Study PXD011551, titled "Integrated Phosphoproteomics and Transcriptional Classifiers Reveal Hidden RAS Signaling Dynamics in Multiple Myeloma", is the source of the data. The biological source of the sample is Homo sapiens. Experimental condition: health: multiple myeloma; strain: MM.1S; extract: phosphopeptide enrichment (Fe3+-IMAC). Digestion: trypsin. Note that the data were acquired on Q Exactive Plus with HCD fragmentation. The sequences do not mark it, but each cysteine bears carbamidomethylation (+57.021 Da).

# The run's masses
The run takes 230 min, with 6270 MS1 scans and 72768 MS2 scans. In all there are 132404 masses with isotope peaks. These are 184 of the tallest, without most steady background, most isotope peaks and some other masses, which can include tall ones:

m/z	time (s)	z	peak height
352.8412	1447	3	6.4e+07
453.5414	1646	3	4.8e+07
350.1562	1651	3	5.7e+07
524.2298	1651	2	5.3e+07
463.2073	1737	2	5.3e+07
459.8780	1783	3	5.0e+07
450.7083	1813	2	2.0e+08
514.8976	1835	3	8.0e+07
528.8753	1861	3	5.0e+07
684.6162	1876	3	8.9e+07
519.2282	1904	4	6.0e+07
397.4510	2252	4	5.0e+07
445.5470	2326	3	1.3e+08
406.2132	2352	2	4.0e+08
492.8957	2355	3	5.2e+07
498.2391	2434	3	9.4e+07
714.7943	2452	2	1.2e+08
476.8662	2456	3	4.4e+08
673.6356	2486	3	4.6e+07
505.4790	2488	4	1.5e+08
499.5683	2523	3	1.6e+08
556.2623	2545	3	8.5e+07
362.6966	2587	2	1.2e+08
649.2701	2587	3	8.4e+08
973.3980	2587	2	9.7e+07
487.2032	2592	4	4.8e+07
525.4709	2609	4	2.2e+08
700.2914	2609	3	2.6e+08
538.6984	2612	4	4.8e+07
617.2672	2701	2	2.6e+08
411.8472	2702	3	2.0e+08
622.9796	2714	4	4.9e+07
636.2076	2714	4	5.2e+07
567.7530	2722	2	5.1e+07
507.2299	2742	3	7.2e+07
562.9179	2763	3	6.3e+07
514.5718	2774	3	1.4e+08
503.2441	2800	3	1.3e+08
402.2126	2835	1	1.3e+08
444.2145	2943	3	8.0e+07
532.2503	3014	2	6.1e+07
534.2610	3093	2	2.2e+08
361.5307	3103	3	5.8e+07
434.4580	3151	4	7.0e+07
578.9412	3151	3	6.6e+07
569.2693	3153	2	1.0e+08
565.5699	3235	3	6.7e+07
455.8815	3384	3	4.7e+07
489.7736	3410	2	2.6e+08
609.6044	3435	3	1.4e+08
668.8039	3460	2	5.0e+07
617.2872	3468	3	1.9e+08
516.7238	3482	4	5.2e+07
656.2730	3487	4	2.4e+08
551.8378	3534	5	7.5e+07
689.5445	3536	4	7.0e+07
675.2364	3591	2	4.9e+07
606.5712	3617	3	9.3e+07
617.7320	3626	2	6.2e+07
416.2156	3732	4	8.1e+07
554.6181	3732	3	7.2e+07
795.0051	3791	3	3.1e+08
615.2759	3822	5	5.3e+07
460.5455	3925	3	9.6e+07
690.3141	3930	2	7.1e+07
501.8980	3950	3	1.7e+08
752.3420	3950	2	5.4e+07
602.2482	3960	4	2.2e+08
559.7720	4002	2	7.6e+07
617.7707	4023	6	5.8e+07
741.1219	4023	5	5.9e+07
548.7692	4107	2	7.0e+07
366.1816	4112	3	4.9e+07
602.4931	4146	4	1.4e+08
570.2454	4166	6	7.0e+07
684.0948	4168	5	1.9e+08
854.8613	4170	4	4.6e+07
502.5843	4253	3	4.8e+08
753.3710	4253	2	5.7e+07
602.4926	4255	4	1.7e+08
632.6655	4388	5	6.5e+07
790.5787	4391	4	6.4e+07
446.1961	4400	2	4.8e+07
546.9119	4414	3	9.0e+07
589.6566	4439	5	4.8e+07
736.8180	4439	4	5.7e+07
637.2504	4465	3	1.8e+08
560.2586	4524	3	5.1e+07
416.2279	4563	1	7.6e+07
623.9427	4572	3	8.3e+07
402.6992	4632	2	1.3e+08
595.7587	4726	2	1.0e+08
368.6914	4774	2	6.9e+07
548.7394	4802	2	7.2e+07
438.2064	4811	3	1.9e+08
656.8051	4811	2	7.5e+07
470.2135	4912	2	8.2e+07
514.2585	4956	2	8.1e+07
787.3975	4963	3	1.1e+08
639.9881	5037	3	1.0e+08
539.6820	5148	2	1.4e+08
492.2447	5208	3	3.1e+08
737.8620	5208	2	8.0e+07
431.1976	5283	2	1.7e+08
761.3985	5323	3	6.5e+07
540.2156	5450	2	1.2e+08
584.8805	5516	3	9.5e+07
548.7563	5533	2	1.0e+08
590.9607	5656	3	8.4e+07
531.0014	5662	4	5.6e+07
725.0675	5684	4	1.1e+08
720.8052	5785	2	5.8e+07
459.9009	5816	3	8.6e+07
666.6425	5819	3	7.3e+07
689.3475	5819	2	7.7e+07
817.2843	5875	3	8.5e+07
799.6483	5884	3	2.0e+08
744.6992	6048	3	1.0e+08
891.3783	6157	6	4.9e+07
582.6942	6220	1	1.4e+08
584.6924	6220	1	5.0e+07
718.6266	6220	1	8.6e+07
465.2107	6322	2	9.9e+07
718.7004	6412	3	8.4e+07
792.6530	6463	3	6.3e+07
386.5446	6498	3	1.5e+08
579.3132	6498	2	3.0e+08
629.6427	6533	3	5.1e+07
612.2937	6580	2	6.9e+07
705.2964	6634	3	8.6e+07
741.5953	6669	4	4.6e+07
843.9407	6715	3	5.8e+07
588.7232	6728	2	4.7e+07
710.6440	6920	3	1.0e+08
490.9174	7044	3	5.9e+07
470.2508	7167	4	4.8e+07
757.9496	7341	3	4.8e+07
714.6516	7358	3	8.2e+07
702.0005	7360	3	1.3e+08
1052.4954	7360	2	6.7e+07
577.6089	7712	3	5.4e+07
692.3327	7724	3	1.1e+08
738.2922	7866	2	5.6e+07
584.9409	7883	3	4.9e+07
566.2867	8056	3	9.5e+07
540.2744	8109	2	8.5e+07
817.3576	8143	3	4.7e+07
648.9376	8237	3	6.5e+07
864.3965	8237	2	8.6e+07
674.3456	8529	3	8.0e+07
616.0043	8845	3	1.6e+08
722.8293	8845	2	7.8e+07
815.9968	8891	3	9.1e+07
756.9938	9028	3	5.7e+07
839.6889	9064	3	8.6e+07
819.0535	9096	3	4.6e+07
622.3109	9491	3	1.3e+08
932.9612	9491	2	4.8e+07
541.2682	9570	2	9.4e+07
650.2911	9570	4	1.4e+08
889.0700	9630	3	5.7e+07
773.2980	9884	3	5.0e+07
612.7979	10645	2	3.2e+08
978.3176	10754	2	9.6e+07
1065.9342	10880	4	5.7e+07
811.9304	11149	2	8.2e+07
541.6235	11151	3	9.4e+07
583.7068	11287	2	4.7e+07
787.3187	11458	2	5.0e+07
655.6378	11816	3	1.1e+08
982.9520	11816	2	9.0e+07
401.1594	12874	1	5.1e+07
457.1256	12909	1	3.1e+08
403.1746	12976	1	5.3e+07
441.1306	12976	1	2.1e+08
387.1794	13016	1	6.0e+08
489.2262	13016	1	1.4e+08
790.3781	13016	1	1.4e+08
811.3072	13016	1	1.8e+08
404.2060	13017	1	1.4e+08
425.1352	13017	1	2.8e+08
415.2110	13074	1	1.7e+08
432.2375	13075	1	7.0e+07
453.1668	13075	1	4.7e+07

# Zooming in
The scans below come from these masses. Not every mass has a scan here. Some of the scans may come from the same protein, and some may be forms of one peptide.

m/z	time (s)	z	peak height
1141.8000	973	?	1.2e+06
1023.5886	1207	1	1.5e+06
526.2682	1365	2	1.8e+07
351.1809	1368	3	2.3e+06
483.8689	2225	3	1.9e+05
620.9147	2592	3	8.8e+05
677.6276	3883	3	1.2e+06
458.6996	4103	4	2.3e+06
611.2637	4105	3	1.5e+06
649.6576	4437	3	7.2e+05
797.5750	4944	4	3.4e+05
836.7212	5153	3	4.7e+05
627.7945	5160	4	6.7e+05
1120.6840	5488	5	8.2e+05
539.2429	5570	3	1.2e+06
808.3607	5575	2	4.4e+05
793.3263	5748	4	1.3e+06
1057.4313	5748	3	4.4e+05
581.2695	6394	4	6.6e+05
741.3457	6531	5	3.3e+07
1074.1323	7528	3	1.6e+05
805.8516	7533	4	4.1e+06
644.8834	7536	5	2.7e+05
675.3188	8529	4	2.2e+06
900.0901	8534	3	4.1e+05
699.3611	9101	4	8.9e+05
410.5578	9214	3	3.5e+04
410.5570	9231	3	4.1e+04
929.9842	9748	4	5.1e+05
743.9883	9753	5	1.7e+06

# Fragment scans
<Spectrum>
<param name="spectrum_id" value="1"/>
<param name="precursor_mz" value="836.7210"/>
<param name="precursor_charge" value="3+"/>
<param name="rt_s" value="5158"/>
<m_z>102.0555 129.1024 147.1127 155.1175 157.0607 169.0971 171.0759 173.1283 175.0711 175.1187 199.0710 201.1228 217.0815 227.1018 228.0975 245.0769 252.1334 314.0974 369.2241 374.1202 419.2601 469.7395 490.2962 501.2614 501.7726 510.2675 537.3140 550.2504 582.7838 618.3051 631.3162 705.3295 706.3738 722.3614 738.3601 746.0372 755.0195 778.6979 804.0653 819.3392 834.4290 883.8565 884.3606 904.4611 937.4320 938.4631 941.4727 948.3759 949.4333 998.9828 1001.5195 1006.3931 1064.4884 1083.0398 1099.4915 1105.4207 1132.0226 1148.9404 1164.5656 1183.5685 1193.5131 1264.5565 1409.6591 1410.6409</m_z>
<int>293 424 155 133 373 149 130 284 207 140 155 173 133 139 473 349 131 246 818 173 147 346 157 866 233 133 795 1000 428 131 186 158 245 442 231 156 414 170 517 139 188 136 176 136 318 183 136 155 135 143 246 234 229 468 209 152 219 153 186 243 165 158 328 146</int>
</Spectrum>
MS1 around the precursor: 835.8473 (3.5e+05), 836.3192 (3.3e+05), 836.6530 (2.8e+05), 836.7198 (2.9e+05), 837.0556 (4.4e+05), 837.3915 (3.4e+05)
Top hit: SSAPADSERGPKPEPPGSGS(ph)PAPPR - 75% / SSAPADSERGPKPEPPGS(ph)GSPAPPR - 15%
Explained peaks, taking the likeliest candidate: {"175.1187": "y(1) +R", "369.2241": "y(3) +PP", "537.3140": "y(5) +PA", "1099.4915": "y(11)", "550.2504": "y(11)++", "1132.0226": "y(22)++", "755.0195": "y(22)+++", "778.6979": "y(23)+++ +A", "175.0711": "b(2) +SS", "1183.5685": "b(12)", "1409.6591": "b(14) +PE", "705.3295": "b(14)++", "904.4611": "y(10)-H3PO4", "1001.5195": "y(11)-H3PO4", "501.2614": "y(11)-H3PO4++", "941.4727": "y(19)-H3PO4++", "1083.0398": "y(22)-H3PO4++", "157.0607": "b(2)-H2O", "228.0975": "b(3)-H2O", "937.4320": "b(20)-H3PO4++", "804.0653": "p-H3PO4+++", "169.0971": "int. AP", "199.0710": "int. SE-H2O", "217.0815": "int. SE", "227.1018": "int. PE", "252.1334": "int. PPG", "102.0555": "imm. E"}

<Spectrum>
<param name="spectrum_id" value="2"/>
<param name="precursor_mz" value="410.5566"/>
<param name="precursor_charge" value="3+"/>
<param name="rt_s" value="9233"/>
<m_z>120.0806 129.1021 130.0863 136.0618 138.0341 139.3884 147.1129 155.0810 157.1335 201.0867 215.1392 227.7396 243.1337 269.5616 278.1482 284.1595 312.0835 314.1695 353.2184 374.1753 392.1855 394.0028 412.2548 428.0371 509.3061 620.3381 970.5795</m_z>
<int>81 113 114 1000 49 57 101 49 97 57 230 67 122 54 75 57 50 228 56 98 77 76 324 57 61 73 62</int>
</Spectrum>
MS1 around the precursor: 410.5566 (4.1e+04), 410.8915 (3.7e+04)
Top hit: LEAIIT(ph)PPPAK - 99%
Explained peaks: {"147.1129": "y(1) +K", "412.2548": "y(4) +PPA", "509.3061": "y(5) +P", "243.1337": "b(2) +LE", "314.1695": "b(3) +A", "129.1021": "y(1)-H2O", "130.0863": "y(1)-NH3", "353.2184": "y(7)-H3PO4++", "215.1392": "a(2)"}

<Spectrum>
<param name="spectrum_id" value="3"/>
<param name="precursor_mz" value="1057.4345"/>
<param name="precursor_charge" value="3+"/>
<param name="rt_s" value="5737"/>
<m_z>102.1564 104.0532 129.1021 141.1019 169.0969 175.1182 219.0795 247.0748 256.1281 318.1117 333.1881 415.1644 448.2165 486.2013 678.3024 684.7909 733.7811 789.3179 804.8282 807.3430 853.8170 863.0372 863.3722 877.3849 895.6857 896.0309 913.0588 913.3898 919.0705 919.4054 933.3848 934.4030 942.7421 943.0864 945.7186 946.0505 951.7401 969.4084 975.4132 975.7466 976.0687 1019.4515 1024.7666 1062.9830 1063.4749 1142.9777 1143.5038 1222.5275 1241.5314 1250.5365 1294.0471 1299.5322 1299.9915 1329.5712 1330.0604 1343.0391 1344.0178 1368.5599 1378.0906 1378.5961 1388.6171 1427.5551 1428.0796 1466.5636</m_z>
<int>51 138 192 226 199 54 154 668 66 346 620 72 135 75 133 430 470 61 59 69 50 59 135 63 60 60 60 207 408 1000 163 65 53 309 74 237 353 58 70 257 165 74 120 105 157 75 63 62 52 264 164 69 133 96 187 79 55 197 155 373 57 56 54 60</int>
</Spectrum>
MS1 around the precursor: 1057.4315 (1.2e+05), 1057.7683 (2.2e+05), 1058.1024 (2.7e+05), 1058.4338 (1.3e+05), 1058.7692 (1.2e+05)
Top hit: MDAPASGSACSGLNKQEPGGSHGS(ph)ETEDTGR - 85% / MDAPASGSACSGLNKQEPGGS(ph)HGSETEDTGR - 10%
Explained peaks, taking the likeliest candidate: {"175.1182": "y(1) +R", "333.1881": "y(3) +TG", "448.2165": "y(4) +D", "678.3024": "y(6) +TE", "807.3430": "y(7) +E", "1466.5636": "y(14)", "733.7811": "y(14)++", "1299.5322": "y(25)++", "1343.0391": "y(26)++ +S", "975.4132": "y(29)+++ +APA", "247.0748": "b(2) +MD", "318.1117": "b(3) +A", "415.1644": "b(4) +P", "486.2013": "b(5) +A", "933.3848": "y(9)-H3PO4", "1368.5599": "y(14)-H3PO4", "684.7909": "y(14)-H3PO4++", "853.8170": "y(16)-NH3++", "877.3849": "y(17)-H3PO4++", "934.4030": "y(18)-H3PO4++", "1019.4515": "y(20)-H3PO4++", "1062.9830": "y(21)-H3PO4++", "1250.5365": "y(25)-H3PO4++", "1294.0471": "y(26)-H3PO4++", "1329.5712": "y(27)-H3PO4++", "1378.0906": "y(28)-H3PO4++", "219.0795": "a(2)", "1024.7666": "p-H3PO4+++", "141.1019": "int. AP-CO", "169.0969": "int. AP", "256.1281": "int. PAS", "104.0532": "imm. M", "1378.5961": "y(28)-H3PO4++ M+1"}

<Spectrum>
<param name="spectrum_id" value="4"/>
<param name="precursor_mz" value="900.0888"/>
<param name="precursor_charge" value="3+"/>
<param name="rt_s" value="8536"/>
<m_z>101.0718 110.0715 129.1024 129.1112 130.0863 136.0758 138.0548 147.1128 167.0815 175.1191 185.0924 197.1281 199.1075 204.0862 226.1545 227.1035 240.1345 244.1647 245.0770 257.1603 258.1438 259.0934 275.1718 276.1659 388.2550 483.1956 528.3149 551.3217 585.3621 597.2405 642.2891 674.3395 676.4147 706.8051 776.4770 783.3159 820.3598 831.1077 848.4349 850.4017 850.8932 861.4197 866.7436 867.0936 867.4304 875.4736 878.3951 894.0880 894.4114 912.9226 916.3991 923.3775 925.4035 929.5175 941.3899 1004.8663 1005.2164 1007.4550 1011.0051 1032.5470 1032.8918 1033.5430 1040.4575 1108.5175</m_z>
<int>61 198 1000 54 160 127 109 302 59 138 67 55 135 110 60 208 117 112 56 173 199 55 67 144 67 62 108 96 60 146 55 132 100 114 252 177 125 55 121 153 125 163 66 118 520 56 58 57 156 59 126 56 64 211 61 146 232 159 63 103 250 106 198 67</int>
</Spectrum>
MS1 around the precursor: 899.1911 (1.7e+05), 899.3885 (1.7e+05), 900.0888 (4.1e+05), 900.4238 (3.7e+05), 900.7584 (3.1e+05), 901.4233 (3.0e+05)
Top hit: GGSGSHNWGTVKDELTES(ph)PKYIQK - 90% / GGSGSHNWGTVKDELT(ph)ESPKYIQK - 5%
Explained peaks, taking the likeliest candidate: {"147.1128": "y(1) +K", "275.1718": "y(2) +Q", "388.2550": "y(3) +I", "551.3217": "y(4) +Y", "276.1659": "y(4)++", "776.4770": "y(6) +PK", "1108.5175": "y(18)++", "483.1956": "b(6)", "597.2405": "b(7) +N", "783.3159": "b(8) +W", "941.3899": "b(10) +GT", "1040.4575": "b(11) +V", "642.2891": "b(13)++ +KD", "706.8051": "b(14)++ +E", "878.3951": "b(17)++ +LTE", "129.1024": "y(1)-H2O", "130.0863": "y(1)-NH3", "257.1603": "y(2)-H2O", "258.1438": "y(2)-NH3", "923.3775": "b(10)-H2O", "912.9226": "b(18)-H3PO4++", "867.4304": "p-H3PO4+++", "894.0880": "p-H2O+++", "894.4114": "p-NH3+++", "101.0718": "imm. Q", "110.0715": "imm. H", "136.0758": "imm. Y"}

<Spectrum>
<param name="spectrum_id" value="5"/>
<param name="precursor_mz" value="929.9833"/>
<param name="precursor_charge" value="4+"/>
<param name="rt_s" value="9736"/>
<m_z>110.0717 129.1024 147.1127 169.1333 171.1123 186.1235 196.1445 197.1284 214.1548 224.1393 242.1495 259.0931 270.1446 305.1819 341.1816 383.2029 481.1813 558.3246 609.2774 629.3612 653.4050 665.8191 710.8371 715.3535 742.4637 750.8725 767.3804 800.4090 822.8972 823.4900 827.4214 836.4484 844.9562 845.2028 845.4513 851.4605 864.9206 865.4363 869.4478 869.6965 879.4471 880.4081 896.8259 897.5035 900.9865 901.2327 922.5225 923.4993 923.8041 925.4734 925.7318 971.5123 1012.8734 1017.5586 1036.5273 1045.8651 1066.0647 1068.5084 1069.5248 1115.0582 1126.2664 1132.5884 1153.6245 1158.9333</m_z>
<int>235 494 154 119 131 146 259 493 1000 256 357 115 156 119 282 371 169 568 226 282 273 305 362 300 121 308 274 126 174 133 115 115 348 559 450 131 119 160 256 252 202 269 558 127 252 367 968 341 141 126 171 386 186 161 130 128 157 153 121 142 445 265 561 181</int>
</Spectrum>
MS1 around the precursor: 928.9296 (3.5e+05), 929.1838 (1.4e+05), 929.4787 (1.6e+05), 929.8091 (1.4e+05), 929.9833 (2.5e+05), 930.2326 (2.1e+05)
Top hit: QLPTAAPDKTEVTGDHIPTPQDLPQRKPS(ph)LVASK as its M+1 isotope - 45% / QLPTAAPDKTEVTGDHIPTPQDLPQRKPSLVAS(ph)K as its M+1 isotope - 10%
Explained peaks, taking the likeliest candidate: {"147.1127": "y(1) +K", "305.1819": "y(3) +AS", "971.5123": "y(17)++", "1158.9333": "y(32)+++", "869.4478": "y(32)++++", "242.1495": "b(2) +QL", "129.1024": "y(1)-H2O", "653.4050": "y(12)-H3PO4++", "922.5225": "y(17)-H3PO4++", "224.1393": "b(2)-H2O", "822.8972": "b(16)-NH3++", "879.4471": "b(17)-NH3++", "214.1548": "a(2)", "925.4734": "p-NH3++++", "270.1446": "int. PTA", "341.1816": "int. PDK", "110.0717": "imm. H", "869.6965": "y(32)++++ M+1", "925.7318": "p-NH3++++ M+1"}

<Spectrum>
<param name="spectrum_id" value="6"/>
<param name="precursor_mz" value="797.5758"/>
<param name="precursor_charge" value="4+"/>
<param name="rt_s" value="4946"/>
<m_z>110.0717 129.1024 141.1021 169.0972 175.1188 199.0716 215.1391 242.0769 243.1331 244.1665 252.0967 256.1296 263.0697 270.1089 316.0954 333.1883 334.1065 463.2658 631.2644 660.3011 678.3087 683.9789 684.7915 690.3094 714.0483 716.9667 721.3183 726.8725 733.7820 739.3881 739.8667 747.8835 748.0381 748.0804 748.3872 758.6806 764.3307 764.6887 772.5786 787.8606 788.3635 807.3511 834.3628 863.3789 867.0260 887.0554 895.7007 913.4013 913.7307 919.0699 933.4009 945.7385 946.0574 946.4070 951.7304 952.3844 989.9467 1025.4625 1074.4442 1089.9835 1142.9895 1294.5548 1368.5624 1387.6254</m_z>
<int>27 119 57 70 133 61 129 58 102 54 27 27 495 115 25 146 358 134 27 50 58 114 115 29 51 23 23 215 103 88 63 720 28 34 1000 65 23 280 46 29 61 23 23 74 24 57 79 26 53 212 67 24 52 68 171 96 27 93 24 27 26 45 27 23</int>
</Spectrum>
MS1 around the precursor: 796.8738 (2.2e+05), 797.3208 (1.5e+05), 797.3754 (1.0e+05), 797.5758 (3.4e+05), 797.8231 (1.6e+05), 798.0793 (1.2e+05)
Top hit: M(ox)DAPASGSACSGLNKQEPGGSHGS(ph)ETEDTGR as its M+1 isotope - 70% / M(ox)DAPASGSACSGLNKQEPGGS(ph)HGSETEDTGR as its M+1 isotope - 15%
Explained peaks, taking the likeliest candidate: {"175.1188": "y(1) +R", "333.1883": "y(3) +TG", "678.3087": "y(6) +TED", "807.3511": "y(7) +E", "733.7820": "y(14)++", "895.7007": "y(26)+++", "951.7304": "y(28)+++ +PA", "714.0483": "y(28)++++", "263.0697": "b(2) +M(ox)D", "334.1065": "b(3) +A", "660.3011": "y(6)-H2O", "684.7915": "y(14)-H3PO4++", "1142.9895": "y(22)-H3PO4++", "199.0716": "b(2)-CH4SO", "270.1089": "b(3)-CH4SO", "316.0954": "b(3)-H2O", "256.1296": "int. PAS", "110.0717": "imm. H"}

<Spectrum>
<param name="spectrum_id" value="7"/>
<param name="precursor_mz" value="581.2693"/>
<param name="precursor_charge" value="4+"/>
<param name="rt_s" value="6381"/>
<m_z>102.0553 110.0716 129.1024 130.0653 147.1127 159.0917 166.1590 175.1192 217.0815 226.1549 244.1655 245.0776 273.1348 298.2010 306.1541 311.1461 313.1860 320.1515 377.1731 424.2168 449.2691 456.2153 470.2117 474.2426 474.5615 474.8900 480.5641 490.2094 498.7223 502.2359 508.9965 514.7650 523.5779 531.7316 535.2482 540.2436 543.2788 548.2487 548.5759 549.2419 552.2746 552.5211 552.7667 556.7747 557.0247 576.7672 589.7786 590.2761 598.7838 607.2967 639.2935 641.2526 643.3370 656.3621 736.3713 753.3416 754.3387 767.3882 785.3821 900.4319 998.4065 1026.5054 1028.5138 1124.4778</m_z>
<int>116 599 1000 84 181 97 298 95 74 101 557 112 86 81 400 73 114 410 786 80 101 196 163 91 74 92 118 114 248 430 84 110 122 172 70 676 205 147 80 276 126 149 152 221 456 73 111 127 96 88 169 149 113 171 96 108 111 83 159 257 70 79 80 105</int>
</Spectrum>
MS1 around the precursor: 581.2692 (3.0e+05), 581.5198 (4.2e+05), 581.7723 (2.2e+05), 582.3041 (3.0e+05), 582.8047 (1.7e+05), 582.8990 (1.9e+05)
Top hit: RGGSGSHNWGTVKDELTES(ph)PK - 98%
Explained peaks: {"147.1127": "y(1) +K", "244.1655": "y(2) +P", "641.2526": "y(5) +TES(ph)", "754.3387": "y(6) +L", "998.4065": "y(8) +DE", "502.2359": "b(6)", "639.2935": "b(7) +H", "320.1515": "b(7)++", "753.3416": "b(8) +N", "377.1731": "b(8)++", "470.2117": "b(9)++ +W", "498.7223": "b(10)++ +G", "549.2419": "b(11)++ +T", "598.7838": "b(12)++ +V", "480.5641": "b(14)+++ +KD", "523.5779": "b(15)+++ +E", "129.1024": "y(1)-H2O", "226.1549": "y(2)-H2O", "313.1860": "y(3)-H3PO4", "543.2788": "y(5)-H3PO4", "656.3621": "y(6)-H3PO4", "900.4319": "y(8)-H3PO4", "514.7650": "y(9)-H3PO4++", "643.3370": "y(12)-H3PO4++", "736.3713": "y(13)-H3PO4++", "311.1461": "b(7)-H2O++", "490.2094": "b(10)-NH3++", "540.2436": "b(11)-H2O++", "589.7786": "b(12)-H2O++", "474.2426": "a(6)", "556.7747": "p-H3PO4++++", "576.7672": "p-H2O++++", "217.0815": "int. DE-CO", "245.0776": "int. DE", "102.0553": "imm. E", "110.0716": "imm. H", "159.0917": "imm. W", "557.0247": "p-H3PO4++++ M+1", "590.2761": "b(12)-H2O++ M+1"}

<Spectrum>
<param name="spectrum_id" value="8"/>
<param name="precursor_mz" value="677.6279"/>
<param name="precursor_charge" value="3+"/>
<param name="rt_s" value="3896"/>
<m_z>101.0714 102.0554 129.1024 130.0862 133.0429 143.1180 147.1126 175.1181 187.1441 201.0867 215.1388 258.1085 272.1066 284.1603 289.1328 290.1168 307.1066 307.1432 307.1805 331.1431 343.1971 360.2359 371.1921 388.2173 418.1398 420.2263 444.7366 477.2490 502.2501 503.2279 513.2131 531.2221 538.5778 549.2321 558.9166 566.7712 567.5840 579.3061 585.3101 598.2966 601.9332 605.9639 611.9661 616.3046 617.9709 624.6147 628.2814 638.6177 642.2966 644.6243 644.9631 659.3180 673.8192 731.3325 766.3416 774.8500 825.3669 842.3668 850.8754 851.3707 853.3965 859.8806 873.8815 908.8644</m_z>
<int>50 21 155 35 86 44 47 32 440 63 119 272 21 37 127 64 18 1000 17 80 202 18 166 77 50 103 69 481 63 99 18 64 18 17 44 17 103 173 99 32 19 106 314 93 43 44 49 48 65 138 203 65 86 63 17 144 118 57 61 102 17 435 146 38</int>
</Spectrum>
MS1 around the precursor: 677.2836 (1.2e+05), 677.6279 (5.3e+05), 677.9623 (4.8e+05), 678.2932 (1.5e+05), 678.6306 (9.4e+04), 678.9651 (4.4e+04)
Top hit: TLS(ph)TSDDVEDRENEKGR - 95%
Explained peaks: {"175.1181": "y(1) +R", "360.2359": "y(3) +KG", "444.7366": "y(7)++", "502.2501": "y(8)++ +D", "566.7712": "y(9)++ +E", "616.3046": "y(10)++ +V", "673.8192": "y(11)++ +D", "731.3325": "y(12)++ +D", "774.8500": "y(13)++ +S", "825.3669": "y(14)++ +T", "908.8644": "y(15)++ +S(ph)", "215.1388": "b(2) +TL", "585.3101": "y(5)-H2O", "766.3416": "y(13)-NH3++", "859.8806": "y(15)-H3PO4++", "284.1603": "b(3)-H3PO4", "187.1441": "a(2)", "644.9631": "p-H3PO4+++", "102.0554": "imm. E"}

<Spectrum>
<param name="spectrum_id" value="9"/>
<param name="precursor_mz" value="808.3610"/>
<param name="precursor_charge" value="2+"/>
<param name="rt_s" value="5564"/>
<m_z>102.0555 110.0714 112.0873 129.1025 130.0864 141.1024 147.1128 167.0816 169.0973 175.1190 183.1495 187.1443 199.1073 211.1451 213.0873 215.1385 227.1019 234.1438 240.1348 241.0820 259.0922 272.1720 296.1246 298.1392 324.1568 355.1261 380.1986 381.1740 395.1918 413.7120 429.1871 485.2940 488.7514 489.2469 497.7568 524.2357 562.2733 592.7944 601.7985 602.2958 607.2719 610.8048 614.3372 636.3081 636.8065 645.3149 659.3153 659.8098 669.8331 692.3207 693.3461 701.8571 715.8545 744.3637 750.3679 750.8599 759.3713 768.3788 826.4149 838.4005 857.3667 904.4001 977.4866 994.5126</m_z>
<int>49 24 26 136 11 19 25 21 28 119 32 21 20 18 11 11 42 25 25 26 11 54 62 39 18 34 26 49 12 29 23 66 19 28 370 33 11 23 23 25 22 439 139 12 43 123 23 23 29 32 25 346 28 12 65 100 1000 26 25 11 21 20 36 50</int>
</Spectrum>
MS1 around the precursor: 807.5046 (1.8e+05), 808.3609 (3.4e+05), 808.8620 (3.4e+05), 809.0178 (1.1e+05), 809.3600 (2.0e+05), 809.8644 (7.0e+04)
Top hit: DLS(ph)PEPAPDEGPRR - 99%
Explained peaks: {"175.1190": "y(1) +R", "485.2940": "y(4) +GPR", "614.3372": "y(5) +E", "826.4149": "y(7) +PD", "413.7120": "y(7)++", "994.5126": "y(9) +PA", "497.7568": "y(9)++", "562.2733": "y(10)++ +E", "610.8048": "y(11)++ +P", "977.4866": "y(9)-NH3", "488.7514": "y(9)-H2O++", "489.2469": "y(9)-NH3++", "601.7985": "y(11)-H2O++", "602.2958": "y(11)-NH3++", "645.3149": "y(12)-H3PO4++", "701.8571": "y(13)-H3PO4++", "298.1392": "b(3)-H3PO4", "395.1918": "b(4)-H3PO4", "524.2357": "b(5)-H3PO4", "692.3207": "b(7)-H3PO4", "904.4001": "b(9)-H3PO4", "759.3713": "p-H3PO4++", "141.1024": "int. PA-CO", "169.0973": "int. PA", "199.1073": "int. PE-CO", "213.0873": "int. PD", "227.1019": "int. PE", "324.1568": "int. PEP", "381.1740": "int. PAPD", "607.2719": "int. PEPAPD", "102.0555": "imm. E", "112.0873": "imm. R-NH3"}

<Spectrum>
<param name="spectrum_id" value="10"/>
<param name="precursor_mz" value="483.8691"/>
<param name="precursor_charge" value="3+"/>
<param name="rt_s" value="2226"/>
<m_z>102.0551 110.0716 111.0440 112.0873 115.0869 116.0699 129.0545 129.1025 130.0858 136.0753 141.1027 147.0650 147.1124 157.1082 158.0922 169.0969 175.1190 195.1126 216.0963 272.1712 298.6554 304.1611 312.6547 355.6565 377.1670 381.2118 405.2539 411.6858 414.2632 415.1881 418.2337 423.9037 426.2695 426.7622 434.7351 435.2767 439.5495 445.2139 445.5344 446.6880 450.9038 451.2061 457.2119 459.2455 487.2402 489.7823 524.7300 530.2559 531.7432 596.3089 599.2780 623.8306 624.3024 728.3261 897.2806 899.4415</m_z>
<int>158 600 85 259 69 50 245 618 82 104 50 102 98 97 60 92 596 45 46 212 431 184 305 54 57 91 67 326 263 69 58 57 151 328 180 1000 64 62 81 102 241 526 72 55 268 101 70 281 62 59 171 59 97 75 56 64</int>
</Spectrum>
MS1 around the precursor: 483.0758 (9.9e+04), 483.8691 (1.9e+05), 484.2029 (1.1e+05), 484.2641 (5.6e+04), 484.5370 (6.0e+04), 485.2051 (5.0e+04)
Top hit: RSWGHES(ph)PEER - 99%
Explained peaks: {"175.1190": "y(1) +R", "304.1611": "y(2) +E", "530.2559": "y(4) +PE", "487.2402": "b(4)", "624.3024": "b(5) +H", "312.6547": "b(5)++", "157.1082": "y(1)-H2O", "158.0922": "y(1)-NH3", "599.2780": "y(5)-H3PO4", "728.3261": "y(6)-H3PO4", "411.6858": "b(7)-H3PO4++", "524.7300": "b(9)-H3PO4++", "459.2455": "a(4)", "596.3089": "a(5)", "451.2061": "p-H3PO4+++", "102.0551": "imm. E", "110.0716": "imm. H", "112.0873": "imm. R-NH3"}

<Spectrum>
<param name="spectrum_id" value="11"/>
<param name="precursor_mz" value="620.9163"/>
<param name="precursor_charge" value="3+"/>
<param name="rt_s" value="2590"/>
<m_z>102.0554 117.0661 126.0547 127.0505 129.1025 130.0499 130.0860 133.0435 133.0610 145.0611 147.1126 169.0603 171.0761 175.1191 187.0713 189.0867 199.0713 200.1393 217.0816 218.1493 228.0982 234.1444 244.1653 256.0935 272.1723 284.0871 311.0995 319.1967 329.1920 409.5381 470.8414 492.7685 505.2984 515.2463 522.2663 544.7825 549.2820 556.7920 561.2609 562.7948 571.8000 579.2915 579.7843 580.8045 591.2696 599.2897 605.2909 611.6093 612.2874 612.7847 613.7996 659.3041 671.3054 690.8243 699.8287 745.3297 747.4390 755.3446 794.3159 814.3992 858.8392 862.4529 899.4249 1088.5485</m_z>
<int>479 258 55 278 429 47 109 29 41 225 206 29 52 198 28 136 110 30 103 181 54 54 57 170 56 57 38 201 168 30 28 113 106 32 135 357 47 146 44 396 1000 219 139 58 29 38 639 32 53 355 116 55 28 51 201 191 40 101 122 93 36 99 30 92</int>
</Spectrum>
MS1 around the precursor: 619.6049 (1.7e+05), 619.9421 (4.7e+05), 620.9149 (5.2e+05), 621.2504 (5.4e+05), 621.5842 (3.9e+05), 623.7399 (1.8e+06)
Top hit: GSEGDCS(ph)PEDKNSVTAK - 99%
Explained peaks: {"147.1126": "y(1) +K", "218.1493": "y(2) +A", "319.1967": "y(3) +T", "505.2984": "y(5) +SV", "747.4390": "y(7) +KN", "862.4529": "y(8) +D", "1088.5485": "y(10) +PE", "544.7825": "y(10)++", "794.3159": "y(14)++", "858.8392": "y(15)++ +E", "145.0611": "b(2) +GS", "129.1025": "y(1)-H2O", "130.0860": "y(1)-NH3", "200.1393": "y(2)-H2O", "579.2915": "y(11)-H3PO4++", "659.3041": "y(12)-H3PO4++", "745.3297": "y(14)-H3PO4++", "127.0505": "b(2)-H2O", "256.0935": "b(3)-H2O", "117.0661": "a(2)", "102.0554": "imm. E", "133.0435": "imm. C(cam)"}

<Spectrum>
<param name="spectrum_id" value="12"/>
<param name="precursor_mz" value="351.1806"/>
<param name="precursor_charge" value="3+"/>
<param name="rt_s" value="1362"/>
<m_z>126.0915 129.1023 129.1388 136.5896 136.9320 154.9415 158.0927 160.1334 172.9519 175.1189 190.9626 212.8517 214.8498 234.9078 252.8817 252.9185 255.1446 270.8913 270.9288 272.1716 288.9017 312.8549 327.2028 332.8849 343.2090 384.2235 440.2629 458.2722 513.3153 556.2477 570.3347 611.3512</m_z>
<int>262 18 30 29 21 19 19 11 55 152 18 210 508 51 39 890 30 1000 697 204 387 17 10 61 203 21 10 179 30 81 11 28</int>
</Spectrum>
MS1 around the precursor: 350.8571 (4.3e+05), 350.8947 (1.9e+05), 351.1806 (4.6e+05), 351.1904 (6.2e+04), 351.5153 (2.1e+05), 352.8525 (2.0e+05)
Top hit: (ac)-M(ox)EVPPPAPR - 90%
Explained peaks: {"175.1189": "y(1) +R", "272.1716": "y(2) +P", "136.5896": "y(2)++", "343.2090": "y(3) +A", "440.2629": "y(4) +P", "158.0927": "y(1)-NH3", "255.1446": "y(2)-NH3"}

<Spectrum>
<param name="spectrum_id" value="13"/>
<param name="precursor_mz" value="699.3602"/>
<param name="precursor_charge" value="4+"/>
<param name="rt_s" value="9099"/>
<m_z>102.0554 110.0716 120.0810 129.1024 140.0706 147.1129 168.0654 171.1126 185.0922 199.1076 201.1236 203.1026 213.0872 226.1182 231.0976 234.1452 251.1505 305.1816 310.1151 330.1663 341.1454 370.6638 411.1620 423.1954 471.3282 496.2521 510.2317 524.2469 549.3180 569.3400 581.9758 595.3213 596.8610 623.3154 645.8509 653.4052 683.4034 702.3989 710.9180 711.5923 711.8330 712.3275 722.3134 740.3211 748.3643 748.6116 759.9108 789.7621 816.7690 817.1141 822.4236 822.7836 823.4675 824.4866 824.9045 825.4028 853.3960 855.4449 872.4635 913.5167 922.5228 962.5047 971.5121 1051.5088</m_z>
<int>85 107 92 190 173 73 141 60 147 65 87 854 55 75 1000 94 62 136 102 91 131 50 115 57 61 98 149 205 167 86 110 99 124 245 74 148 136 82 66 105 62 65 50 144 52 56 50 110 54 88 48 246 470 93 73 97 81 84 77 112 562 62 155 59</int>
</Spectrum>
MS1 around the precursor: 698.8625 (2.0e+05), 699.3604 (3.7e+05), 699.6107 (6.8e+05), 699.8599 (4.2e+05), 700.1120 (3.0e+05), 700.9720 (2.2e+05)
Top hit: TEVTGDHIPTPQDLPQRKPS(ph)LVASK - 98%
Explained peaks: {"147.1129": "y(1) +K", "234.1452": "y(2) +S", "305.1816": "y(3) +A", "645.8509": "y(11)++", "702.3989": "y(12)++ +L", "759.9108": "y(13)++ +D", "872.4635": "y(15)++ +PQ", "581.9758": "y(15)+++", "971.5121": "y(17)++ +PT", "822.4236": "y(22)+++", "855.4449": "y(23)+++ +V", "231.0976": "b(2) +TE", "330.1663": "b(3) +V", "740.3211": "b(7)", "370.6638": "b(7)++", "1051.5088": "b(10) +IPT", "129.1024": "y(1)-H2O", "683.4034": "y(7)-H3PO4", "596.8610": "y(11)-H3PO4++", "653.4052": "y(12)-H3PO4++", "710.9180": "y(13)-H3PO4++", "823.4675": "y(15)-H3PO4++", "922.5228": "y(17)-H3PO4++", "962.5047": "y(17)-H2O++", "213.0872": "b(2)-H2O", "722.3134": "b(7)-H2O", "203.1026": "a(2)", "712.3275": "a(7)", "171.1126": "int. VA", "199.1076": "int. PT", "201.1236": "int. VT", "226.1182": "int. PQ", "251.1505": "int. HI", "310.1151": "int. GDH", "341.1454": "int. PQD", "411.1620": "int. TGDH", "102.0554": "imm. E", "110.0716": "imm. H"}

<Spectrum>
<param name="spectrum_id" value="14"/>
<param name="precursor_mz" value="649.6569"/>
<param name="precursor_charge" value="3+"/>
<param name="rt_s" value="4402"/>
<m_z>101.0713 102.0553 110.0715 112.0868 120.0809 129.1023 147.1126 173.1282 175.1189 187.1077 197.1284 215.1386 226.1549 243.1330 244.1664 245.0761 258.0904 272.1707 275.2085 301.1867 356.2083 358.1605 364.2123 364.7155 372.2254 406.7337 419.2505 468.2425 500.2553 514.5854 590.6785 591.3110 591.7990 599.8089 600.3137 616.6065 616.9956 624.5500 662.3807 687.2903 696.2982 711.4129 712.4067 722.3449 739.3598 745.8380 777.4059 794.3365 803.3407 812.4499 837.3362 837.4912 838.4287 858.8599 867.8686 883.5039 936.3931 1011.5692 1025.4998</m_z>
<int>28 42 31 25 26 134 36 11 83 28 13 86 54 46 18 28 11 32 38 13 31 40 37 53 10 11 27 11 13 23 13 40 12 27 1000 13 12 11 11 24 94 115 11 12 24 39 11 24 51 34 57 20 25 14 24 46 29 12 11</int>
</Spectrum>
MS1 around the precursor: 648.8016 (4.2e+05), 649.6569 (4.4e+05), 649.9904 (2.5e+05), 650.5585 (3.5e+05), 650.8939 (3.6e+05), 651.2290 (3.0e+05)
Top hit: KPS(ph)VSEEVQATPNKAGPK - 65% / KPSVS(ph)EEVQATPNKAGPK - 35%
Explained peaks, taking the likeliest candidate: {"147.1126": "y(1) +K", "244.1664": "y(2) +P", "301.1867": "y(3) +G", "372.2254": "y(4) +A", "711.4129": "y(7) +PNK", "356.2083": "y(7)++", "812.4499": "y(8) +T", "406.7337": "y(8)++", "883.5039": "y(9) +A", "1011.5692": "y(10) +Q", "226.1549": "b(2) +KP", "837.3362": "b(7)", "936.3931": "b(8) +V", "129.1023": "y(1)-H2O", "739.3598": "b(7)-H3PO4", "838.4287": "b(8)-H3PO4", "616.9956": "p-H3PO4+++", "101.0713": "imm. Q", "102.0553": "imm. E"}

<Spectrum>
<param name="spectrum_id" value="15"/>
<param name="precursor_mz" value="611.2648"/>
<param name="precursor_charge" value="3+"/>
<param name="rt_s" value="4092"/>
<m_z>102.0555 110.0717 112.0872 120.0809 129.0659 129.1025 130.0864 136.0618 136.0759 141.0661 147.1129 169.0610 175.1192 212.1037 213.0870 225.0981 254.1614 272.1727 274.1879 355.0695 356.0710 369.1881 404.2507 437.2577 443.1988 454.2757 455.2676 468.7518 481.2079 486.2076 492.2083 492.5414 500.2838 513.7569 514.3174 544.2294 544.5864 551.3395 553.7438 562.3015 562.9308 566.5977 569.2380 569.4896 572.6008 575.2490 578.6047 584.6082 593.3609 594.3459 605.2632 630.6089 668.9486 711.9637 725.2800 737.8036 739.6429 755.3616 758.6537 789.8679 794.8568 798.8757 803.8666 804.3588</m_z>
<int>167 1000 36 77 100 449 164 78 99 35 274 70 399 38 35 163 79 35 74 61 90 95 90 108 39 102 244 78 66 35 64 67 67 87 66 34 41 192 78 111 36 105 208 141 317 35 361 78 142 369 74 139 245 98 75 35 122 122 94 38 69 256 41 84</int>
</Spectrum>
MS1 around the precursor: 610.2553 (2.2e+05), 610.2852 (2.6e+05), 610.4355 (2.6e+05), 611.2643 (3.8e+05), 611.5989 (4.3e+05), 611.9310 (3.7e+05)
Top hit: HSGSDRSSFS(ph)HYSGLK - 75% / HSGSDRSS(ph)FSHYSGLK - 5%
Explained peaks, taking the likeliest candidate: {"147.1129": "y(1) +K", "404.2507": "y(4) +SGL", "225.0981": "b(2) +HS", "481.2079": "b(9)++", "129.1025": "y(1)-H2O", "130.0864": "y(1)-NH3", "544.2294": "y(9)-H2O++", "755.3616": "y(14)-H3PO4++", "798.8757": "y(15)-H3PO4++", "737.8036": "b(14)-H3PO4++", "578.6047": "p-H3PO4+++", "605.2632": "p-H2O+++", "110.0717": "imm. H", "112.0872": "imm. R-NH3", "120.0809": "imm. F", "136.0759": "imm. Y"}

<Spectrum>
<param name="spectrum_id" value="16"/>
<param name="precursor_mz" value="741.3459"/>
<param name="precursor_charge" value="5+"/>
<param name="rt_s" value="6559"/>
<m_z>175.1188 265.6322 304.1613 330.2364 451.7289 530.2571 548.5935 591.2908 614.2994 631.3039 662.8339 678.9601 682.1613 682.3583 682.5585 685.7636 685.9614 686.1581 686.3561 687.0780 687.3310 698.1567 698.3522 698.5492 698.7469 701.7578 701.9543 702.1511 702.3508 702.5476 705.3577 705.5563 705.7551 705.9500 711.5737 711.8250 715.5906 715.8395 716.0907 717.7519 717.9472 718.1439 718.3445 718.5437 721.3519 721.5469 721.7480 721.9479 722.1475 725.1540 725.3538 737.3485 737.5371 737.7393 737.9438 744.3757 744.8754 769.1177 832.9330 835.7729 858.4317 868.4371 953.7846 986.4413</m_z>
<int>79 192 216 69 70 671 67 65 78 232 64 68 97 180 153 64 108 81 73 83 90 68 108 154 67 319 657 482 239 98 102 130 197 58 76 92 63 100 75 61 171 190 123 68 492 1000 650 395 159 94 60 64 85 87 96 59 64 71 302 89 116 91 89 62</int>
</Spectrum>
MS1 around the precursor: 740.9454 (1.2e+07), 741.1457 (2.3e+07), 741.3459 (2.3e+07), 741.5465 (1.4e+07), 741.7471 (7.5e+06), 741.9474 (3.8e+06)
Top hit: unassigned

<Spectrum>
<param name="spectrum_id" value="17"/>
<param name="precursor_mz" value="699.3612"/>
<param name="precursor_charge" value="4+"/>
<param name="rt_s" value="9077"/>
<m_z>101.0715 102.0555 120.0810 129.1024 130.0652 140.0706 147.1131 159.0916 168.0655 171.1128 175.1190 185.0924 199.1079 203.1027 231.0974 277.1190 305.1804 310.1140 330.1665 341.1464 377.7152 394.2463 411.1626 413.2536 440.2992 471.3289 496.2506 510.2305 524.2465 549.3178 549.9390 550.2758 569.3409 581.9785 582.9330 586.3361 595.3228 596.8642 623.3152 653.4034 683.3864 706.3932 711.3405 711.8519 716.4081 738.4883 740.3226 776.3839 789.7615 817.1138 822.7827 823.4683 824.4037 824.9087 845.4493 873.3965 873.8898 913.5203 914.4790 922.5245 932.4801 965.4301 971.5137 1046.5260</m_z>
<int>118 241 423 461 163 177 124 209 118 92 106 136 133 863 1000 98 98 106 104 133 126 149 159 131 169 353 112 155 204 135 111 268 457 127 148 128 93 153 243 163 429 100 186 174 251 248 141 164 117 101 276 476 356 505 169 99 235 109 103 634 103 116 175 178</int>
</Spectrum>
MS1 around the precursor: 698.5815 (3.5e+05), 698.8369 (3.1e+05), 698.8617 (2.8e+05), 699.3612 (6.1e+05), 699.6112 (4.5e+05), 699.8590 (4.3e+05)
Same precursor as scan 13 and at about the same time. Recurring here: that scan's b(2), b(3), b(7), y(1), y(3), y(15)+++ and y(17)++.
Top hit: TEVTGDHIPTPQDLPQRKPS(ph)LVASK - 60% / TEVTGDHIPTPQDLPQRKPSLVAS(ph)K - 30%
Explained peaks, taking the likeliest candidate: {"147.1131": "y(1) +K", "305.1804": "y(3) +AS", "581.9785": "y(15)+++", "971.5137": "y(17)++ +PT", "231.0974": "b(2) +TE", "330.1665": "b(3) +V", "740.3226": "b(7)", "129.1024": "y(1)-H2O", "596.8642": "y(11)-H3PO4++", "653.4034": "y(12)-H3PO4++", "823.4683": "y(15)-H3PO4++", "914.4790": "y(16)-NH3++", "922.5245": "y(17)-H3PO4++", "203.1027": "a(2)", "310.1140": "int. GDH", "341.1464": "int. PQD", "411.1626": "int. TGDH", "101.0715": "imm. Q", "102.0555": "imm. E"}

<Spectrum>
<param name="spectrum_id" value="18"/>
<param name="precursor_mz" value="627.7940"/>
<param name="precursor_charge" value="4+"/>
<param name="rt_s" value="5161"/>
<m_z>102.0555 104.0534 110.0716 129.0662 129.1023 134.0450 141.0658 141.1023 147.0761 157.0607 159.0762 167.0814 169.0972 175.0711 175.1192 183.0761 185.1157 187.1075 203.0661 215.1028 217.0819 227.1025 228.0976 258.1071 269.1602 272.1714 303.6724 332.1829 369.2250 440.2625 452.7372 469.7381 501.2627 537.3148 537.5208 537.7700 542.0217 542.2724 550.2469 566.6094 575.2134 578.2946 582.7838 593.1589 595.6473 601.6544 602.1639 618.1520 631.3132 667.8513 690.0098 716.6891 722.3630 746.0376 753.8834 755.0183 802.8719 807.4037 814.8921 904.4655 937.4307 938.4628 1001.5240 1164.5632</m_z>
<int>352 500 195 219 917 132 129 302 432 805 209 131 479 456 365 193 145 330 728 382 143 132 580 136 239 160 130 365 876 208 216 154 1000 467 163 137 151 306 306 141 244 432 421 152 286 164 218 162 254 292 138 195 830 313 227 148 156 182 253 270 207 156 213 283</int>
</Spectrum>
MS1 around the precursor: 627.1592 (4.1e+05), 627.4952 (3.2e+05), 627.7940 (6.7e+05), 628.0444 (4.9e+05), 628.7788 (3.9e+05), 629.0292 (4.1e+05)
Top hit: SSAPADSERGPKPEPPGSGS(ph)PAPPR - 95%
Explained peaks: {"175.1192": "y(1) +R", "272.1714": "y(2) +P", "369.2250": "y(3) +P", "185.1157": "y(3)++", "440.2625": "y(4) +A", "537.3148": "y(5) +P", "269.1602": "y(5)++", "550.2469": "y(11)++", "755.0183": "y(22)+++", "175.0711": "b(2) +SS", "303.6724": "y(6)-H3PO4++", "332.1829": "y(7)-H3PO4++", "807.4037": "y(9)-H3PO4", "904.4655": "y(10)-H3PO4", "452.7372": "y(10)-H3PO4++", "1001.5240": "y(11)-H3PO4", "501.2627": "y(11)-H3PO4++", "157.0607": "b(2)-H2O", "228.0976": "b(3)-H2O", "937.4307": "b(20)-H3PO4++", "147.0761": "a(2)", "102.0555": "imm. E"}

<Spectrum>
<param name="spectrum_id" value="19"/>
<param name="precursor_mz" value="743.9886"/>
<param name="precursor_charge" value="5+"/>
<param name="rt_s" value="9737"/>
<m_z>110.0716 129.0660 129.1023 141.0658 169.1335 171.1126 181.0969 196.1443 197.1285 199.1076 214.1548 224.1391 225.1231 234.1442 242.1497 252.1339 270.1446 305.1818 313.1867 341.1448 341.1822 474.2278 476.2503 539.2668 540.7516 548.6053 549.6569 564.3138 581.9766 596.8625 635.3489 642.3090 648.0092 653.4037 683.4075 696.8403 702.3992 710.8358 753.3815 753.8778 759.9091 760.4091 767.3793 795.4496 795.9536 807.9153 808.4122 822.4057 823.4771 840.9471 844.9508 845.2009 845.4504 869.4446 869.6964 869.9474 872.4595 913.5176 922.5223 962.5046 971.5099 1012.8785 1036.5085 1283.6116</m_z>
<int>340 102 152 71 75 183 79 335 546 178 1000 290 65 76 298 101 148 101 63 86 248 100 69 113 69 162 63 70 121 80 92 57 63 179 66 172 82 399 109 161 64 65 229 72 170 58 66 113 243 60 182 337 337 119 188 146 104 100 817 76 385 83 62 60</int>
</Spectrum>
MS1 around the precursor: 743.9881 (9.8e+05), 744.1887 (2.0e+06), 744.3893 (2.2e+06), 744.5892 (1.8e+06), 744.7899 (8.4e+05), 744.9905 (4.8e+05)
Relative to scan 13, this peptide measures about 921.49 Da heavier. The peaks in common include that scan's y(2), y(3), y(13)++, y(15)++, y(15)+++ and y(17)++.
Top hit: QLPTAAPDKTEVTGDHIPTPQDLPQRKPS(ph)LVASK - 85%
Explained peaks: {"234.1442": "y(2) +SK", "305.1818": "y(3) +A", "759.9091": "y(13)++", "872.4595": "y(15)++ +PQ", "581.9766": "y(15)+++", "971.5099": "y(17)++ +PT", "648.0092": "y(17)+++", "242.1497": "b(2) +QL", "129.1023": "y(1)-H2O", "683.4075": "y(7)-H3PO4", "596.8625": "y(11)-H3PO4++", "653.4037": "y(12)-H3PO4++", "823.4771": "y(15)-H3PO4++", "922.5223": "y(17)-H3PO4++", "962.5046": "y(17)-H2O++", "224.1391": "b(2)-H2O", "225.1231": "b(2)-NH3", "564.3138": "b(6)-H2O", "753.8778": "b(15)-H2O++", "822.4057": "b(16)-H2O++", "214.1548": "a(2)", "171.1126": "int. VA", "181.0969": "int. PT-H2O", "199.1076": "int. PT", "252.1339": "int. PTA-H2O", "270.1446": "int. PTA", "341.1448": "int. PQD", "341.1822": "int. PDK", "110.0716": "imm. H", "760.4091": "y(13)++ M+1"}

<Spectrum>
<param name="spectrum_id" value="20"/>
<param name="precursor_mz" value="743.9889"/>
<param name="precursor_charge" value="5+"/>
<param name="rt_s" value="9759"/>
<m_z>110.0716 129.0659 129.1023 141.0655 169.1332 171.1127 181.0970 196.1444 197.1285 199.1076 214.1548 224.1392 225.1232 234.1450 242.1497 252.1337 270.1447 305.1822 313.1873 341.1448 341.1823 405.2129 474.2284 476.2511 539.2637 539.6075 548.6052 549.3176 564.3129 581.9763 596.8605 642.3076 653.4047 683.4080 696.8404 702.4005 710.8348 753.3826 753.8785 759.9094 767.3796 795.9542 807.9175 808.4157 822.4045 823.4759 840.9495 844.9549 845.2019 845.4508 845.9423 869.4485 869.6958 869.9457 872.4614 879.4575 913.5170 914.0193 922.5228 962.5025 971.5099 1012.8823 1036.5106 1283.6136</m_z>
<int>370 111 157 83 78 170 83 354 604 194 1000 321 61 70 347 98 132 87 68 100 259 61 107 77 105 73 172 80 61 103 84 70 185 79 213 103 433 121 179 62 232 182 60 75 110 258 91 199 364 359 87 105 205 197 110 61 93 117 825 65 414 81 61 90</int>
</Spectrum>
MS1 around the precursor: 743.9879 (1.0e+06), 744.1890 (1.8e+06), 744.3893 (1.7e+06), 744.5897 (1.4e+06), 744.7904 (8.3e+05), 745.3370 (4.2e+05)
Same precursor as scan 19 and at about the same time. Recurring here: that scan's b(2), y(2), y(3), y(13)++, y(15)++, y(15)+++ and y(17)++.
Top hit: QLPTAAPDKTEVTGDHIPTPQDLPQRKPS(ph)LVASK - 85%
Explained peaks: {"234.1450": "y(2) +SK", "305.1822": "y(3) +A", "759.9094": "y(13)++", "872.4614": "y(15)++ +PQ", "581.9763": "y(15)+++", "971.5099": "y(17)++ +PT", "242.1497": "b(2) +QL", "129.1023": "y(1)-H2O", "683.4080": "y(7)-H3PO4", "596.8605": "y(11)-H3PO4++", "653.4047": "y(12)-H3PO4++", "823.4759": "y(15)-H3PO4++", "922.5228": "y(17)-H3PO4++", "962.5025": "y(17)-H2O++", "224.1392": "b(2)-H2O", "225.1232": "b(2)-NH3", "564.3129": "b(6)-H2O", "753.8785": "b(15)-H2O++", "822.4045": "b(16)-H2O++", "214.1548": "a(2)", "171.1127": "int. VA", "181.0970": "int. PT-H2O", "199.1076": "int. PT", "252.1337": "int. PTA-H2O", "270.1447": "int. PTA", "341.1448": "int. PQD", "341.1823": "int. PDK", "110.0716": "imm. H"}

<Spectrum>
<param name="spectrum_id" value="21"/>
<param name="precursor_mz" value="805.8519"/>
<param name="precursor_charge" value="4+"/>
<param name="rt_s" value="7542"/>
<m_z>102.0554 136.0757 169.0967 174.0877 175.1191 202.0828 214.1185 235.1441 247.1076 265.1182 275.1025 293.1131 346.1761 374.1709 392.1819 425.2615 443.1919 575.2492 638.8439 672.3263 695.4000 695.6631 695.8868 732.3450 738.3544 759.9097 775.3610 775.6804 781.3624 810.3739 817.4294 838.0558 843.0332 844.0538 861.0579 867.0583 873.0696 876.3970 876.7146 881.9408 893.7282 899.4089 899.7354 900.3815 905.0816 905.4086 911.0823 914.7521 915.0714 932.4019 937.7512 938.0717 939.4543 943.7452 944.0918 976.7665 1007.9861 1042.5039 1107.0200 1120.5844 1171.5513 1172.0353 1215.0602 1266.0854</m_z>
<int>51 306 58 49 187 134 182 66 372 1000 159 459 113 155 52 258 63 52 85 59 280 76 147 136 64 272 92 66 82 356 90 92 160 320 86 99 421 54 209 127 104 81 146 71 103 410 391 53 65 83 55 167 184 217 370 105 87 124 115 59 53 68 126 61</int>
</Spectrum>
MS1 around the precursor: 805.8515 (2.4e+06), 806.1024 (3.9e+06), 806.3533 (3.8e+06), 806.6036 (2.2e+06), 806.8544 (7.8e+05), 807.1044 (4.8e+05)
Top hit: EYVNSTSEES(ph)HDEDEIRPVQQQDLHR - 95%
Explained peaks: {"175.1191": "y(1) +R", "425.2615": "y(3) +LH", "1120.5844": "y(9)", "638.8439": "y(10)++ +R", "759.9097": "y(12)++ +EI", "817.4294": "y(13)++ +D", "881.9408": "y(14)++ +E", "939.4543": "y(15)++ +D", "1007.9861": "y(16)++ +H", "672.3263": "y(16)+++", "843.0332": "y(20)+++", "876.7146": "y(21)+++ +T", "943.7452": "y(23)+++ +NS", "976.7665": "y(24)+++ +V", "293.1131": "b(2) +EY", "392.1819": "b(3) +V", "1042.5039": "y(17)-H3PO4++", "1107.0200": "y(18)-H3PO4++", "1171.5513": "y(19)-H3PO4++", "1215.0602": "y(20)-H3PO4++", "275.1025": "b(2)-H2O", "374.1709": "b(3)-H2O", "575.2492": "b(5)-H2O", "102.0554": "a(1)", "265.1182": "a(2)", "781.3624": "p-H3PO4++++", "174.0877": "int. NS-CO", "202.0828": "int. NS", "214.1185": "int. VN", "136.0757": "imm. Y"}

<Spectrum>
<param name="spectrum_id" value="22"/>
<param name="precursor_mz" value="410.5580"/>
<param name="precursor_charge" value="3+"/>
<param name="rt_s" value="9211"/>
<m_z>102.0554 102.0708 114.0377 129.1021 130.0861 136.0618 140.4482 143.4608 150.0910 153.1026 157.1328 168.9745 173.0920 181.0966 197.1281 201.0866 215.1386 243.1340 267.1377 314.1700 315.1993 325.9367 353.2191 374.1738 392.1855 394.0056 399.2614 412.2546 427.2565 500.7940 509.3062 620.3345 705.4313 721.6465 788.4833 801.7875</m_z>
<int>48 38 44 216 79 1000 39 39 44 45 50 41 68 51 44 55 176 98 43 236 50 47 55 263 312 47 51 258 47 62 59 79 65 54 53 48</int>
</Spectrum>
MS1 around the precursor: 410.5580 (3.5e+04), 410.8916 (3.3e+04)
Same precursor as scan 2 and at about the same time. Recurring here: that scan's b(2), b(3), y(4) and y(5).
Top hit: LEAIIT(ph)PPPAK - 99%
Explained peaks: {"315.1993": "y(3) +PAK", "412.2546": "y(4) +P", "509.3062": "y(5) +P", "243.1340": "b(2) +LE", "314.1700": "b(3) +A", "427.2565": "b(4) +I", "129.1021": "y(1)-H2O", "130.0861": "y(1)-NH3", "705.4313": "y(7)-H3PO4", "353.2191": "y(7)-H3PO4++", "215.1386": "a(2)", "399.2614": "a(4)", "102.0554": "imm. E"}

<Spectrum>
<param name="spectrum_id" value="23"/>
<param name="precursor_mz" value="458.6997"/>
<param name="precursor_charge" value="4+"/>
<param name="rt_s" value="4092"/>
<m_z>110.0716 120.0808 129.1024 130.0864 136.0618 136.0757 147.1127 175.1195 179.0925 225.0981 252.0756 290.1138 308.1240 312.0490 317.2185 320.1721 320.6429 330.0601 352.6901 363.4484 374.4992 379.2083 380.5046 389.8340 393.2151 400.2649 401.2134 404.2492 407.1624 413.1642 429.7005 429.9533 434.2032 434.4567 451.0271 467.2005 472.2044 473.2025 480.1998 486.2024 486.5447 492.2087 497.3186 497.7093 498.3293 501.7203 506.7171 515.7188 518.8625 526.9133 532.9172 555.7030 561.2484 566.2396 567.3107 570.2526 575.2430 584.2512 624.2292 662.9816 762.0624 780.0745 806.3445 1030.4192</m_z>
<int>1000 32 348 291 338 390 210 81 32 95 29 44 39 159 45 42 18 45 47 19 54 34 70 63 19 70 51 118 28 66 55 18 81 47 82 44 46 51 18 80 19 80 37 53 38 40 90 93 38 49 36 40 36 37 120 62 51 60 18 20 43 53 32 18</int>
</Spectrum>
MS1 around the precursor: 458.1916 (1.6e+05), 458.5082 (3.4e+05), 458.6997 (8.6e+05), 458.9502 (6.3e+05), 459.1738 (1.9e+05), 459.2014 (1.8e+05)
Top hit: HSGSDRSS(ph)FSHYSGLK - 45% / HSGSDRS(ph)SFSHYSGLK - 40% / HSGS(ph)DRSSFSHYSGLK - 5%
Explained peaks, taking the likeliest candidate: {"147.1127": "y(1) +K", "317.2185": "y(3) +GL", "404.2492": "y(4) +S", "567.3107": "y(5) +Y", "352.6901": "y(6)++ +H", "225.0981": "b(2) +HS", "320.6429": "b(6)++", "129.1024": "y(1)-H2O", "130.0864": "y(1)-NH3", "472.2044": "b(9)-H3PO4++", "515.7188": "b(10)-H3PO4++", "555.7030": "b(10)-H2O++", "584.2512": "b(11)-H3PO4++", "624.2292": "b(11)-H2O++", "434.2032": "p-H3PO4++++", "290.1138": "int. YSG-H2O", "308.1240": "int. YSG", "110.0716": "imm. H", "120.0808": "imm. F", "136.0757": "imm. Y", "434.4567": "p-H3PO4++++ M+1"}

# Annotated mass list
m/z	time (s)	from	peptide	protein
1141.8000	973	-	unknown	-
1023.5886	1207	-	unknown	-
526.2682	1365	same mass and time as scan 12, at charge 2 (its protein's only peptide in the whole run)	(ac)-M(ox)EVPPPAPR	TIMMDC1 (rests on one peptide)
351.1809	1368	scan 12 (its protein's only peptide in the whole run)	(ac)-M(ox)EVPPPAPR	TIMMDC1 (rests on one peptide)
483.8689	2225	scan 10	RSWGHES(ph)PEER	GPATCH8
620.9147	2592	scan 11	GSEGDCS(ph)PEDKNSVTAK	GPATCH8
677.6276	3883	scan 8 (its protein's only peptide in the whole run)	TLS(ph)TSDDVEDRENEKGR	EXOC4 (rests on one peptide)
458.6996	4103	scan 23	HSGSDRSS(ph)FSHYSGLK (site uncertain)	SERBP1
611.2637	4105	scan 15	HSGSDRSSFS(ph)HYSGLK (uncertain)	SERBP1, if the peptide is right
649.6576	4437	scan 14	KPS(ph)VSEEVQATPNKAGPK (site uncertain)	GPATCH8
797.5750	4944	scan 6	M(ox)DAPASGSACSGLNKQEPGGSHGS(ph)ETEDTGR as its M+1 isotope (site uncertain)	GPATCH8
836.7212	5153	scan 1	SSAPADSERGPKPEPPGSGS(ph)PAPPR (site uncertain)	GPATCH8
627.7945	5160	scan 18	SSAPADSERGPKPEPPGSGS(ph)PAPPR	GPATCH8
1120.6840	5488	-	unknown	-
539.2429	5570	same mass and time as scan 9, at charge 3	DLS(ph)PEPAPDEGPRR	BAHD1
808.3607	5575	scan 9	DLS(ph)PEPAPDEGPRR	BAHD1
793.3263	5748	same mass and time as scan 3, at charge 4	MDAPASGSACSGLNKQEPGGSHGS(ph)ETEDTGR (site uncertain)	GPATCH8
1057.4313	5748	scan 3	MDAPASGSACSGLNKQEPGGSHGS(ph)ETEDTGR (site uncertain)	GPATCH8
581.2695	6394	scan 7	RGGSGSHNWGTVKDELTES(ph)PK	SERBP1
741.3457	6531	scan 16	unknown	-
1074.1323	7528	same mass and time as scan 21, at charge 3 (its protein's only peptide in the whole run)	EYVNSTSEES(ph)HDEDEIRPVQQQDLHR	ATAD1 (rests on one peptide)
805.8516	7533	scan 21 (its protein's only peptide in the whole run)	EYVNSTSEES(ph)HDEDEIRPVQQQDLHR	ATAD1 (rests on one peptide)
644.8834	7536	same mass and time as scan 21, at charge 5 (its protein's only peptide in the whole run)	EYVNSTSEES(ph)HDEDEIRPVQQQDLHR	ATAD1 (rests on one peptide)
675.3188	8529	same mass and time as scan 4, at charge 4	GGSGSHNWGTVKDELTES(ph)PKYIQK (site uncertain)	SERBP1
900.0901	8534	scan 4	GGSGSHNWGTVKDELTES(ph)PKYIQK (site uncertain)	SERBP1
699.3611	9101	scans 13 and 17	TEVTGDHIPTPQDLPQRKPS(ph)LVASK	ARPP19
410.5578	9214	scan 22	LEAIIT(ph)PPPAK	MACROH2A1
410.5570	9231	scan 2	LEAIIT(ph)PPPAK	MACROH2A1
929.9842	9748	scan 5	QLPTAAPDKTEVTGDHIPTPQDLPQRKPS(ph)LVASK as its M+1 isotope (only a guess)	ARPP19, if the peptide is right
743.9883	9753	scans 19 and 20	QLPTAAPDKTEVTGDHIPTPQDLPQRKPS(ph)LVASK	ARPP19

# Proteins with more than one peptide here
- Scans 1, 3, 6, 10, 11, 14 and 18: 5 peptides of G patch domain-containing protein 8 (GPATCH8, Q9UKJ3). These scans cover residues 630-660, 721-745, 1008-1018, 1075-1091 and 1105-1122 of its 1502 residues.
- Scans 4, 7 and 23: 3 peptides of SERPINE1 mRNA-binding protein 1 (SERBP1, Q8NC51). These scans cover residues 196-211 and 216-240 of its 408 residues. Scan 15 may belong here too.
- Scans 13, 17, 19 and 20: 2 peptides of cAMP-regulated phosphoprotein 19 (ARPP19, P56211). These scans cover residues 76-109 of its 112 residues. Scan 5 may belong here too.